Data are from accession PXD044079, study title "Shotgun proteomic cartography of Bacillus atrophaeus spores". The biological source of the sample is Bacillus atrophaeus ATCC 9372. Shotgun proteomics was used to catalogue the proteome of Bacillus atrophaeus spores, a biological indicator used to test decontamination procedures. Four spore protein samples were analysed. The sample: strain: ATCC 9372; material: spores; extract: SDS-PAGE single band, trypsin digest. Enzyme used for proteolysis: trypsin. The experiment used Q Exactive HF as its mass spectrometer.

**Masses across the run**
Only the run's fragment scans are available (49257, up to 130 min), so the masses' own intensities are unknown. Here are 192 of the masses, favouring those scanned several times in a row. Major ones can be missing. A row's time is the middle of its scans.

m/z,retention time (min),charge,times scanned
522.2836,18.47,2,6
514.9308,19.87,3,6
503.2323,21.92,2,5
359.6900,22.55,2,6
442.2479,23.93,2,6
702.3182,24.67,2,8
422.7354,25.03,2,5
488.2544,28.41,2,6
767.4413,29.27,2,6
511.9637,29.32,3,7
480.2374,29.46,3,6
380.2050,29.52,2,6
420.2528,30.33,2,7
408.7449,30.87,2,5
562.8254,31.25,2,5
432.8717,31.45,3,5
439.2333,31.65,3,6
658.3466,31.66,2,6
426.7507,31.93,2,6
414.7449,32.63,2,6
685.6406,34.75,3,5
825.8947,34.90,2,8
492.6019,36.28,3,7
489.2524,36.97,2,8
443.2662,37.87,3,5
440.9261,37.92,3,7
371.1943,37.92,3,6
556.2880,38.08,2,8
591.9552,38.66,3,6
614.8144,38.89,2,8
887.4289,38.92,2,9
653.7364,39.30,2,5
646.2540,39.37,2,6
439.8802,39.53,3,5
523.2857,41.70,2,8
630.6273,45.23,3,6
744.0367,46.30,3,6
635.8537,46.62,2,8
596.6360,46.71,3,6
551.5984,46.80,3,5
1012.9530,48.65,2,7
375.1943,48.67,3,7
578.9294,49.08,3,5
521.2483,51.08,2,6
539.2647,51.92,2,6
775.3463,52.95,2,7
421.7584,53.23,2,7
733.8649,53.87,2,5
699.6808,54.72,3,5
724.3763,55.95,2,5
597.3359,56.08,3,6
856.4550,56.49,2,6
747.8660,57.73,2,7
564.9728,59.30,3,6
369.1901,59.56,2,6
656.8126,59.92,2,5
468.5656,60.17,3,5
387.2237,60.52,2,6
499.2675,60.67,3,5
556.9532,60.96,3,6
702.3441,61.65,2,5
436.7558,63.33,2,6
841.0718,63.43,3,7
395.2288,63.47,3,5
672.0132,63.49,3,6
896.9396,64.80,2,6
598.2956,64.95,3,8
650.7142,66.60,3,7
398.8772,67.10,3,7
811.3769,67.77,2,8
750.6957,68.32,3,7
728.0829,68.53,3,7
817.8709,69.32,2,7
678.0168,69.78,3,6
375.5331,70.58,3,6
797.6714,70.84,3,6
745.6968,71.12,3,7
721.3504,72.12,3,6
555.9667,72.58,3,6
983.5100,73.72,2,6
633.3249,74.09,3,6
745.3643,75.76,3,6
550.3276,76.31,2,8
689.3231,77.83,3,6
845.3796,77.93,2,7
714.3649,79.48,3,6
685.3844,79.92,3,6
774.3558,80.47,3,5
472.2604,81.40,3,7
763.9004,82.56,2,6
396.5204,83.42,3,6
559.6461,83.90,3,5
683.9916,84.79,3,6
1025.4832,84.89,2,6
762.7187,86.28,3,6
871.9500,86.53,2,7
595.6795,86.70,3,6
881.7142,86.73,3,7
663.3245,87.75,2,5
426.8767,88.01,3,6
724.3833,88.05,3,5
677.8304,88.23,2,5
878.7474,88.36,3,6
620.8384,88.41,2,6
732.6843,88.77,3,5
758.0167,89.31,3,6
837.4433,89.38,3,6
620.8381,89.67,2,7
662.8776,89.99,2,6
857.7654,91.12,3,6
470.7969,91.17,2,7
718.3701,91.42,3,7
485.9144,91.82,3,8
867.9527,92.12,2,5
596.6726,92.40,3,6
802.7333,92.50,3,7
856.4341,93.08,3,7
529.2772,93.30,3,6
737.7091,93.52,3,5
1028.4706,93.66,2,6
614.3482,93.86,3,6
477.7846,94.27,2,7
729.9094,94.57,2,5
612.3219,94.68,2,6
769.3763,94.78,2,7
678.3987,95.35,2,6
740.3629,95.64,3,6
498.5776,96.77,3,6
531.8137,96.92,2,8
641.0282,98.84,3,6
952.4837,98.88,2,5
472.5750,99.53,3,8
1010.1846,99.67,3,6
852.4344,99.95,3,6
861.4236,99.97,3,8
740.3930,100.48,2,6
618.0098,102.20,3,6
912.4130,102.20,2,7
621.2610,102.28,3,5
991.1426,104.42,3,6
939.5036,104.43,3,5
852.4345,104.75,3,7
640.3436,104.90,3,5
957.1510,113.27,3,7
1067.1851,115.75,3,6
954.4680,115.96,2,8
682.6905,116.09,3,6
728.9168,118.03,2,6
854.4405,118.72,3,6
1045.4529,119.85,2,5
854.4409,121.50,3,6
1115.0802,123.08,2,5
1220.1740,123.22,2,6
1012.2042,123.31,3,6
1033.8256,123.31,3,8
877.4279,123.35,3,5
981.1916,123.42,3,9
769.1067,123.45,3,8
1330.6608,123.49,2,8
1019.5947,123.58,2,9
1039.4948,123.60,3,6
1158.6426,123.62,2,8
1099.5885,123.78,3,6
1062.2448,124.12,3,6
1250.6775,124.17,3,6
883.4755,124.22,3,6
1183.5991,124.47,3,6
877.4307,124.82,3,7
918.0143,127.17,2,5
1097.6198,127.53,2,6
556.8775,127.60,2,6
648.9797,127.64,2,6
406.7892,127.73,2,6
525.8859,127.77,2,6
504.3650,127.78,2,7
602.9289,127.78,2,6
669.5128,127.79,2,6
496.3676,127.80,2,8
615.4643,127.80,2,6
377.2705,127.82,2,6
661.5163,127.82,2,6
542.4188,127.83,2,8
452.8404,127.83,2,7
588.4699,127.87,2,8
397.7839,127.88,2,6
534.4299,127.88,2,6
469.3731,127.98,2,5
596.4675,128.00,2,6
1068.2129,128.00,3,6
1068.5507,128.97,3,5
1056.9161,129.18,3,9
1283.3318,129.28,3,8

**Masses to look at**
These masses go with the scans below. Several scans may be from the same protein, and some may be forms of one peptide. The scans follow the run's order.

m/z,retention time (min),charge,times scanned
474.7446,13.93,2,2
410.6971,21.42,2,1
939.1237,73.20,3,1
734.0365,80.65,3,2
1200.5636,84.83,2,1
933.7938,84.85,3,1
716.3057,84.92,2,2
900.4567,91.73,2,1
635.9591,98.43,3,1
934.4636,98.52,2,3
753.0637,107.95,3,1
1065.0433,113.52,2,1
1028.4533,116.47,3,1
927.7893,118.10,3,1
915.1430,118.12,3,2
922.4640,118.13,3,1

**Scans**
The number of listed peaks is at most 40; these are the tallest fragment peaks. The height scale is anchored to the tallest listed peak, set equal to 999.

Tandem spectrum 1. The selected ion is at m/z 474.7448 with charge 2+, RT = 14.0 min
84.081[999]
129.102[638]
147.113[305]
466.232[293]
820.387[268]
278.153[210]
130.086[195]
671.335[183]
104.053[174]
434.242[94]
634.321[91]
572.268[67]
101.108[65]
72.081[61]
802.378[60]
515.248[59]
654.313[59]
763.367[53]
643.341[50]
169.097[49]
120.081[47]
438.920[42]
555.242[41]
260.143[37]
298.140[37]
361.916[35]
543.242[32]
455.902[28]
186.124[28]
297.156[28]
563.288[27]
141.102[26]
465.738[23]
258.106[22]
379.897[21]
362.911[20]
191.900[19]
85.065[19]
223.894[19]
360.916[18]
Fragment annotation: 147.113 = y1; 278.153 = y2; 434.242 = y4; 563.288 = y5; 634.321 = y6; 763.367 = y7; 820.387 = y8; 186.124 = b2; 515.248 = b5; 572.268 = b6; 671.335 = b7; 802.378 = b8; 129.102 = y1-H2O; 130.086 = y1-NH3; 260.143 = y2-H2O; 169.097 = b2-NH3; 297.156 = b3-H2O; 298.140 = b3-NH3; 555.242 = b6-NH3; 654.313 = b7-NH3; 101.108 = a1; 643.341 = a7; 465.738 = prec-H2O++; 466.232 = prec-NH3++; 258.106 = GEA internal; 72.081 = imm(V); 84.081 = imm(K-NH3); 104.053 = imm(M)
Interpretation: KGEAEGVMK
Est. probability: 99%
Source protein: GMP synthase [glutamine-hydrolyzing] (guaA, A0ABN3Z535)

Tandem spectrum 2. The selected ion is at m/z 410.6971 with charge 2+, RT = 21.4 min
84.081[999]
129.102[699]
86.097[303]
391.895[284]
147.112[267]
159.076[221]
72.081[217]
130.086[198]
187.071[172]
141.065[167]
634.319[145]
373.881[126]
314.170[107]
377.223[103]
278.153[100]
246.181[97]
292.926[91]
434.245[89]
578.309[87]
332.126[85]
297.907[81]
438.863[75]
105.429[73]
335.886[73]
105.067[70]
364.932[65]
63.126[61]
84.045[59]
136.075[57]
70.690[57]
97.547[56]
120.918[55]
Relative to scan 1, this peptide measures about 128.10 Da lighter. Recurring here: scan 1's y1, y2, y4 and y6.
Fragment annotation: 147.112 = y1; 278.153 = y2; 377.223 = y3; 434.245 = y4; 634.319 = y6; 187.071 = b2; 129.102 = y1-H2O; 130.086 = y1-NH3; 159.076 = a2; 72.081 = imm(V); 84.045 = imm(E-H2O); 84.081 = imm(K-NH3)
Interpretation: GEAEGVMK
Est. probability: 99%
Source protein: GMP synthase [glutamine-hydrolyzing] (guaA, A0ABN3Z535)

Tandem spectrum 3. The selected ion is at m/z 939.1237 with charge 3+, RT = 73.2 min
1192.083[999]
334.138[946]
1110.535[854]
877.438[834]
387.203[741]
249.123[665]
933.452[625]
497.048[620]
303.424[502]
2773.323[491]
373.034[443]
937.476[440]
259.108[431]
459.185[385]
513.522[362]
Fragment annotation: 877.438 = y15++; 1110.535 = y19++; 1192.083 = y20++; 334.138 = b3; 937.476 = y16-NH3++; 259.108 = b2-H2O; 249.123 = a2; 933.452 = prec-NH3+++
Interpretation: EFGVYSELHPHTLTAEEIKEM(ox)NPK
Est. probability: 60%
Source protein: GMP synthase [glutamine-hydrolyzing] (guaA, A0ABN3Z535), if the peptide is right

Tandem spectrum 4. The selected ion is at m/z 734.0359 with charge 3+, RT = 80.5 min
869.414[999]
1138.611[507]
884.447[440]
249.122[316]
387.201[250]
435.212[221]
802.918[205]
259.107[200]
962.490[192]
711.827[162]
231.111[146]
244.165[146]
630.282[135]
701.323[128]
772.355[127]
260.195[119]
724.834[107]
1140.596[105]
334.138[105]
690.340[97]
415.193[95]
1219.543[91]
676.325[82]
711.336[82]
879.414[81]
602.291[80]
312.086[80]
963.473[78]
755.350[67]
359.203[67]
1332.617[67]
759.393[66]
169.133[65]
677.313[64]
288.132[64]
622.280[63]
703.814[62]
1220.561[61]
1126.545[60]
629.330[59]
Fragment annotation: 260.195 = y2; 1138.611 = y10; 759.393 = y13++; 802.918 = y14++; 884.447 = y15++; 962.490 = y17++; 334.138 = b3; 629.330 = y11-H2O++; 259.107 = b2-H2O; 415.193 = b4-H2O; 249.122 = a2
Interpretation: EFGVYSELHPHTLTAEEIK
Est. probability: 90%
Source protein: GMP synthase [glutamine-hydrolyzing] (guaA, A0ABN3Z535)

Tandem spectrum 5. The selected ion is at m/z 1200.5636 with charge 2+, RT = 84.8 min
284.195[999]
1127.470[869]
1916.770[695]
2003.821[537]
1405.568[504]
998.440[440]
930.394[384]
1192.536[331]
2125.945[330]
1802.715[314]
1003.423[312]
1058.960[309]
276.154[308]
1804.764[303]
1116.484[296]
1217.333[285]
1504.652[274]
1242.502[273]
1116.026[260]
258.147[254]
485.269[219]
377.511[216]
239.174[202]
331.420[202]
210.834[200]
Fragment annotation: 276.154 = y2; 998.440 = y8; 1127.470 = y9; 1242.502 = y10; 1405.568 = y11; 1504.652 = y12; 930.394 = y16++; 1916.770 = y17; 2003.821 = y18; 1058.960 = y19++; 284.195 = b3; 258.147 = y2-H2O
Interpretation: GIILSGGPNSVYDEGSFRC(cam)DEK
Est. probability: 90%
Source protein: GMP synthase [glutamine-hydrolyzing] (guaA, A0ABN3Z535)

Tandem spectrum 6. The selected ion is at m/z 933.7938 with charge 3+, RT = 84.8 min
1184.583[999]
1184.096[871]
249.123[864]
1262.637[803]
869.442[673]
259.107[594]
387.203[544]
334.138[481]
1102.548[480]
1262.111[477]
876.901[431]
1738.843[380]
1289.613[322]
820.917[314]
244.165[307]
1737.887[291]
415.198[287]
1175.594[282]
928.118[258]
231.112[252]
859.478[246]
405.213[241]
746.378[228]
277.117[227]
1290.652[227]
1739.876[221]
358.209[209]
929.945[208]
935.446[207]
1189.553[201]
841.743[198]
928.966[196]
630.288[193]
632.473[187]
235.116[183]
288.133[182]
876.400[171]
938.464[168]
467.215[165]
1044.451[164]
Against scan 4, the neutral mass is about 599.27 Da heavier. Recurring here: scan 4's b3. Shifted by that mass, divided by the ion's charge: scan 4's y2 to 859.478 (y7 here), y10 to 1737.887 (y15 here), y14++ to 1102.548 (y19++ here), y15++ to 1184.096 (y20++ here), y17++ to 1262.111 (y22++ here).
Fragment annotation: 244.165 = y2; 358.209 = y3; 746.378 = y6; 859.478 = y7; 820.917 = y14++; 1737.887 = y15; 869.442 = y15++; 1102.548 = y19++; 1184.096 = y20++; 1262.111 = y22++; 277.117 = b2; 334.138 = b3; 928.966 = y16-H2O++; 259.107 = b2-H2O; 415.198 = b4-H2O; 249.123 = a2; 928.118 = prec-NH3+++; 235.116 = HP internal
Interpretation: EFGVYSELHPHTLTAEEIKEMNPK
Est. probability: 90%
Source protein: GMP synthase [glutamine-hydrolyzing] (guaA, A0ABN3Z535)

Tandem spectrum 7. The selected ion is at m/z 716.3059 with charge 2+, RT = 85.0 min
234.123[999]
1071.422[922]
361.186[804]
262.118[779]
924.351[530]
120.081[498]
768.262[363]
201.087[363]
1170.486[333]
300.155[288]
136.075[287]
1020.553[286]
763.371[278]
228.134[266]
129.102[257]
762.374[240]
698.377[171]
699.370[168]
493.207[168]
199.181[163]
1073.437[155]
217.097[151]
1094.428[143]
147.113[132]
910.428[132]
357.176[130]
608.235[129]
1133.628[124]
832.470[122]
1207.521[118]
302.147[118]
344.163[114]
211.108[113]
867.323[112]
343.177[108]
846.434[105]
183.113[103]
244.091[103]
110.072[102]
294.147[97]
Fragment annotation: 147.113 = y1; 493.207 = y4; 608.235 = y5; 768.262 = y6; 867.323 = y7; 924.351 = y8; 1071.422 = y9; 1170.486 = y10; 262.118 = b2; 361.186 = b3; 129.102 = y1-H2O; 343.177 = b3-H2O; 344.163 = b3-NH3; 234.123 = a2; 120.081 = imm(F)
Interpretation: NFVFGVC(cam)DC(cam)EGK
Est. probability: 99%
Source protein: GMP synthase [glutamine-hydrolyzing] (guaA, A0ABN3Z535)

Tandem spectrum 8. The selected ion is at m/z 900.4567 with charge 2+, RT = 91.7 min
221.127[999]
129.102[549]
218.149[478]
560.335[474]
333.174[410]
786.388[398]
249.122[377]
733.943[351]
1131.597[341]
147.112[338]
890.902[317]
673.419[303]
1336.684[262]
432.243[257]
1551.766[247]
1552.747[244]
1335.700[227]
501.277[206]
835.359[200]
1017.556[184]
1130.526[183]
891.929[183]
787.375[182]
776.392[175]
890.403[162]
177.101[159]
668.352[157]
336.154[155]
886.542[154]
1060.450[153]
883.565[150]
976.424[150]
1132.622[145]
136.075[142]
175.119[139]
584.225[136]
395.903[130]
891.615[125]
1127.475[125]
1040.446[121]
Fragment annotation: 147.112 = y1; 218.149 = y2; 333.174 = y3; 432.243 = y4; 560.335 = y5; 673.419 = y6; 1017.556 = y9; 1131.597 = y10; 1335.700 = y12; 668.352 = y12++; 1551.766 = y14; 776.392 = y14++; 249.122 = b2; 336.154 = b3; 1127.475 = b10; 129.102 = y1-H2O; 221.127 = a2; 891.929 = prec-NH3++
Interpretation: TFSEGFNMNVIKVDAK
Est. probability: 99%
Source protein: GMP synthase [glutamine-hydrolyzing] (guaA, A0ABN3Z535)

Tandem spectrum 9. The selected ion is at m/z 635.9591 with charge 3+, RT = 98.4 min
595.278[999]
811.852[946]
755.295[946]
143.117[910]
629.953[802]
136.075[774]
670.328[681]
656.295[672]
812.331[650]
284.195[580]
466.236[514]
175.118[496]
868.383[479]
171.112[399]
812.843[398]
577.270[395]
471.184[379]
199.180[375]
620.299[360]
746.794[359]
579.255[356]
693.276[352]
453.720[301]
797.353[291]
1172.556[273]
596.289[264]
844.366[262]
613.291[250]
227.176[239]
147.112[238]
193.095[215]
Fragment annotation: 175.118 = y1; 466.236 = y4; 595.278 = y5; 755.295 = y14++; 868.383 = y16++; 579.255 = y16+++; 171.112 = b2; 284.195 = b3; 577.270 = y5-H2O; 143.117 = a2; 629.953 = prec-H2O+++; 136.075 = imm(Y)
Interpretation: GIILSGGPNSVYDEGSFR, carrying a calcium ion in place of two protons (+37.947 Da) at an undetermined site
Est. probability: 40%
Source protein: GMP synthase [glutamine-hydrolyzing] (guaA, A0ABN3Z535), if the peptide is right

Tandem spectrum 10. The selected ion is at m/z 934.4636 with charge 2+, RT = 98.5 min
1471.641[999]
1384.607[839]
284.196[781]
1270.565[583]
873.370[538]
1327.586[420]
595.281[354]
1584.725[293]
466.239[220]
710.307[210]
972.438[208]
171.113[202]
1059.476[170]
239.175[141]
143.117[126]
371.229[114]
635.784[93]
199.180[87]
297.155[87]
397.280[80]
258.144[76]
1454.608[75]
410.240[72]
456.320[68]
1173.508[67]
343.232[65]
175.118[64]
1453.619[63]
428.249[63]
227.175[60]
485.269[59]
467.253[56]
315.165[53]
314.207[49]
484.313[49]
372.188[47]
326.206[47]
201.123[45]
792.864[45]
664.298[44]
Relative to scan 5, this peptide measures about 532.20 Da lighter. Recurring here: scan 5's b3. Moved by the same mass: that scan's y8 to 466.239 (y4 here), y9 to 595.281 (y5 here), y10 to 710.307 (y6 here), y11 to 873.370 (y7 here), y12 to 972.438 (y8 here).
Fragment annotation: 175.118 = y1; 466.239 = y4; 595.281 = y5; 710.307 = y6; 873.370 = y7; 972.438 = y8; 1059.476 = y9; 1173.508 = y10; 1270.565 = y11; 635.784 = y11++; 1327.586 = y12; 664.298 = y12++; 1384.607 = y13; 1471.641 = y14; 1584.725 = y15; 792.864 = y15++; 171.113 = b2; 284.196 = b3; 397.280 = b4; 484.313 = b5; 1453.619 = y14-H2O; 1454.608 = y14-NH3; 143.117 = a2; 199.180 = II-CO internal; 201.123 = LS internal; 227.175 = II internal; 258.144 = LSG internal; 314.207 = ILS internal; 315.165 = LSGG internal; 371.229 = ILSG internal
Interpretation: GIILSGGPNSVYDEGSFR
Est. probability: 99%
Source protein: GMP synthase [glutamine-hydrolyzing] (guaA, A0ABN3Z535)

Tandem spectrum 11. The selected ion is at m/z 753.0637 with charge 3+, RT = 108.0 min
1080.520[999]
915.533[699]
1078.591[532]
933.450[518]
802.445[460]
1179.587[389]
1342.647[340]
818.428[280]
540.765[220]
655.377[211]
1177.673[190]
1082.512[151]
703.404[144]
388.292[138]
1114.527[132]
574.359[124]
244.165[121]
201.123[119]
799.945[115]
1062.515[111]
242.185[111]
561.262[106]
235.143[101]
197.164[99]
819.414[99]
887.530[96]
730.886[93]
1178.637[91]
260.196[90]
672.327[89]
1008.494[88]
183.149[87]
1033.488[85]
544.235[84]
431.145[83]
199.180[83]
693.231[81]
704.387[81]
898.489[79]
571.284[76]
Fragment annotation: 260.196 = y2; 388.292 = y3; 574.359 = y5; 703.404 = y6; 818.428 = y7; 933.450 = y8; 1080.520 = y9; 540.765 = y9++; 1179.587 = y10; 1342.647 = y11; 1008.494 = y17++; 242.185 = b2; 655.377 = b6; 802.445 = b7; 915.533 = b8; 1078.591 = b9; 1177.673 = b10; 1062.515 = y9-H2O; 898.489 = b8-NH3; 887.530 = a8
Interpretation: KIIGNEFIYVFDDEADKLK
Est. probability: 99%
Source protein: GMP synthase [glutamine-hydrolyzing] (guaA, A0ABN3Z535)

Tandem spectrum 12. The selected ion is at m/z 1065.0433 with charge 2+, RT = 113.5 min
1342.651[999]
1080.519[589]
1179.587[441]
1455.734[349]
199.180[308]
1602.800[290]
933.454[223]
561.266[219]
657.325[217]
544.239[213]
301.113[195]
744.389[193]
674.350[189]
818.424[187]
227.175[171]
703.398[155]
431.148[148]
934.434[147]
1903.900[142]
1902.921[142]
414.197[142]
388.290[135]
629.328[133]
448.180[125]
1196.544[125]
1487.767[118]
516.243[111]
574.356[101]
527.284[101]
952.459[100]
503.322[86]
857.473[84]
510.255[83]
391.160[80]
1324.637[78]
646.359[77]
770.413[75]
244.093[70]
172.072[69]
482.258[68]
Against scan 11, this peptide measures about 128.10 Da lighter. The peaks in common include scan 11's y3, y5, y6, y7, y8, y9, y10 and y11. Moved by the same mass: scan 11's b6 to 527.284 (b5 here), b7 to 674.350 (b6 here).
Fragment annotation: 388.290 = y3; 503.322 = y4; 574.356 = y5; 703.398 = y6; 818.424 = y7; 933.454 = y8; 1080.519 = y9; 1179.587 = y10; 1342.651 = y11; 1455.734 = y12; 1602.800 = y13; 1902.921 = y16; 227.175 = b2; 527.284 = b5; 674.350 = b6; 1324.637 = y11-H2O; 510.255 = b5-NH3; 657.325 = b6-NH3; 770.413 = b7-NH3; 199.180 = a2; 646.359 = a6; 172.072 = GN internal; 244.093 = NE internal; 301.113 = GNE internal; 391.160 = NEF internal; 414.197 = IGNE internal; 448.180 = GNEF internal
Interpretation: IIGNEFIYVFDDEADKLK
Est. probability: 99%
Source protein: GMP synthase [glutamine-hydrolyzing] (guaA, A0ABN3Z535)

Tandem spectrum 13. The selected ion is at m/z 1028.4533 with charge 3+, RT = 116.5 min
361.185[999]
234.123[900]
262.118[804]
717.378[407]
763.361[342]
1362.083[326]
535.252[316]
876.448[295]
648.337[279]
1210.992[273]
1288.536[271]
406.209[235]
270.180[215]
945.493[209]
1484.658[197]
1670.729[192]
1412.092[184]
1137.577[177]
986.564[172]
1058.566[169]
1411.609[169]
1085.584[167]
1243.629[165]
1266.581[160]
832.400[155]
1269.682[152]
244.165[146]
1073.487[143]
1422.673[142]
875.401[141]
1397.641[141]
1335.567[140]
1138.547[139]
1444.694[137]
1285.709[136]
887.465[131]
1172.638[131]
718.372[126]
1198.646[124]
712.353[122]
Fragment annotation: 406.209 = y3; 535.252 = y4; 648.337 = y5; 763.361 = y6; 876.448 = y7; 1137.577 = y9; 1266.581 = y10; 1397.641 = y11; 1484.658 = y12; 1670.729 = y13; 1288.536 = y21++; 1362.083 = y22++; 1411.609 = y23++; 262.118 = b2; 361.185 = b3; 234.123 = a2
Interpretation: NFVFGVC(cam)DC(cam)EGKWSMENFIDIEMQK
Est. probability: 99%
Source protein: GMP synthase [glutamine-hydrolyzing] (guaA, A0ABN3Z535)

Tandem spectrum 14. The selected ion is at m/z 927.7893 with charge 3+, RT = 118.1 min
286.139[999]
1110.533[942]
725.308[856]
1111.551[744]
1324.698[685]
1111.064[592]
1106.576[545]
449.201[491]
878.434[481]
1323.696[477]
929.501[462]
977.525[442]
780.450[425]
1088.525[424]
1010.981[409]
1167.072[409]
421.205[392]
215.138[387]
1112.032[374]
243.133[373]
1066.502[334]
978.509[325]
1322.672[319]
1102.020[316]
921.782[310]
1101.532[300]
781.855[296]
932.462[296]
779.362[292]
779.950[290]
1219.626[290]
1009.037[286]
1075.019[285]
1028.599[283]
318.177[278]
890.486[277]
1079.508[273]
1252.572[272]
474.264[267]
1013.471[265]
Fragment annotation: 890.486 = y9; 977.525 = y10; 1106.576 = y11; 1010.981 = y19++; 1075.019 = y20++; 1110.533 = y21++; 1167.072 = y22++; 286.139 = b3; 449.201 = b4; 1066.502 = y20-NH3++; 1101.532 = y21-H2O++; 1102.020 = y21-NH3++; 421.205 = a4; 921.782 = prec-H2O+++
Interpretation: GIDYLAQGTLYTDIIESGTATAQTIK and a calcium ion in place of two protons (+37.947 Da), position not fixed by the fragments
Est. probability: 40%
Source protein: GMP synthase [glutamine-hydrolyzing] (guaA, A0ABN3Z535), if the peptide is right

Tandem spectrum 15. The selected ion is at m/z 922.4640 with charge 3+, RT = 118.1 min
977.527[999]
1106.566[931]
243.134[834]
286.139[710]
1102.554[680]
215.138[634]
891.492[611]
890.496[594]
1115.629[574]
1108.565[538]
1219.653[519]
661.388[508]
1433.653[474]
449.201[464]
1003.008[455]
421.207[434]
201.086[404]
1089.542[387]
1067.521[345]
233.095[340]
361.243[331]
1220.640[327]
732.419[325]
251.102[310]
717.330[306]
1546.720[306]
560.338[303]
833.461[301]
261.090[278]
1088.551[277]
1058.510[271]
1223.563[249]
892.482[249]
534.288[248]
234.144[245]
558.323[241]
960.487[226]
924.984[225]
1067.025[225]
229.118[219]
Fragment annotation: 361.243 = y3; 560.338 = y5; 661.388 = y6; 732.419 = y7; 833.461 = y8; 890.496 = y9; 977.527 = y10; 1106.566 = y11; 1219.653 = y12; 1003.008 = y19++; 1067.025 = y20++; 1102.554 = y21++; 286.139 = b3; 449.201 = b4; 1433.653 = b13; 1546.720 = b14; 960.487 = y10-NH3; 1088.551 = y11-H2O; 1089.542 = y11-NH3; 1058.510 = y20-NH3++; 421.207 = a4; 215.138 = TL internal; 229.118 = ID internal; 243.134 = IE internal; 891.492 = y9 isotope; 1067.521 = y20++ isotope
Interpretation: GIDYLAQGTLYTDIIESGTATAQTIK + a sodium ion in place of a proton (+21.982 Da) (site open)
Est. probability: 90%
Source protein: GMP synthase [glutamine-hydrolyzing] (guaA, A0ABN3Z535)

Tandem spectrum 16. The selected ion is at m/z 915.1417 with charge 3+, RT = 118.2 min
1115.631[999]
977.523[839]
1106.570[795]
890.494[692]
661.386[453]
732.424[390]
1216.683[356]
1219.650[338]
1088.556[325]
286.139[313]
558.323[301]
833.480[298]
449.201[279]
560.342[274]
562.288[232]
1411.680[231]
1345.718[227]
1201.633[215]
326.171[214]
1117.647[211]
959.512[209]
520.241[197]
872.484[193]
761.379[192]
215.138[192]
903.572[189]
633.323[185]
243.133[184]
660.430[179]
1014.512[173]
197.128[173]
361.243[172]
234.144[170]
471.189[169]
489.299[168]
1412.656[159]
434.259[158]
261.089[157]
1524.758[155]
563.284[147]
Against scan 15, the neutral mass is about 21.97 Da lighter. Recurring here: that scan's y3, y5, y6, y7, y9, y10, y11 and y12. Moved by the same mass: scan 15's b13 to 1411.680, b14 to 1524.758.
Fragment annotation: 361.243 = y3; 489.299 = y4; 560.342 = y5; 661.386 = y6; 732.424 = y7; 833.480 = y8; 890.494 = y9; 977.523 = y10; 1106.570 = y11; 1219.650 = y12; 286.139 = b3; 449.201 = b4; 562.288 = b5; 633.323 = b6; 761.379 = b7; 1411.680 = b13; 1524.758 = b14; 872.484 = y9-H2O; 959.512 = y10-H2O; 1088.556 = y11-H2O; 1201.633 = y12-H2O; 1014.512 = b10-H2O; 197.128 = TL-H2O internal; 215.138 = TL internal; 243.133 = IE internal
Interpretation: GIDYLAQGTLYTDIIESGTATAQTIK
Est. probability: 99%
Source protein: GMP synthase [glutamine-hydrolyzing] (guaA, A0ABN3Z535)

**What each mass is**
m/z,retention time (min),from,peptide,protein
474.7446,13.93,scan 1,KGEAEGVMK,guaA
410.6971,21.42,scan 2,GEAEGVMK,guaA
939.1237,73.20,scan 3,EFGVYSELHPHTLTAEEIKEM(ox)NPK (uncertain),"guaA, if the peptide is right"
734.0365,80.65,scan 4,EFGVYSELHPHTLTAEEIK,guaA
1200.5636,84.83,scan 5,GIILSGGPNSVYDEGSFRC(cam)DEK,guaA
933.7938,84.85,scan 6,EFGVYSELHPHTLTAEEIKEMNPK,guaA
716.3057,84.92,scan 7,NFVFGVC(cam)DC(cam)EGK,guaA
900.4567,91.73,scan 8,TFSEGFNMNVIKVDAK,guaA
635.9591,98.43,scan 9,"GIILSGGPNSVYDEGSFR and a calcium ion in place of two protons (+37.947 Da), position not fixed by the fragments (only a guess)","guaA, if the peptide is right"
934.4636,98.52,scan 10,GIILSGGPNSVYDEGSFR,guaA
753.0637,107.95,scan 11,KIIGNEFIYVFDDEADKLK,guaA
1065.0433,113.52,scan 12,IIGNEFIYVFDDEADKLK,guaA
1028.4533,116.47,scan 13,NFVFGVC(cam)DC(cam)EGKWSMENFIDIEMQK,guaA
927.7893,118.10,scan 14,"GIDYLAQGTLYTDIIESGTATAQTIK plus a calcium ion in place of two protons (+37.947 Da), site not determined (only a guess)","guaA, if the peptide is right"
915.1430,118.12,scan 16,GIDYLAQGTLYTDIIESGTATAQTIK,guaA
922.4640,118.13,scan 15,GIDYLAQGTLYTDIIESGTATAQTIK with a sodium ion in place of a proton (+21.982 Da); the site is not settled,guaA

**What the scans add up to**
- Scans 1, 2, 4, 5, 6, 7, 8, 10, 11, 12, 13, 15 and 16: 12 peptides of GMP synthase [glutamine-hydrolyzing] (guaA, A0ABN3Z535). These scans cover residues 28-73, 187-211, 258-282 and 300-344 of its 513 residues. Scans 3, 9 and 14 may belong here too.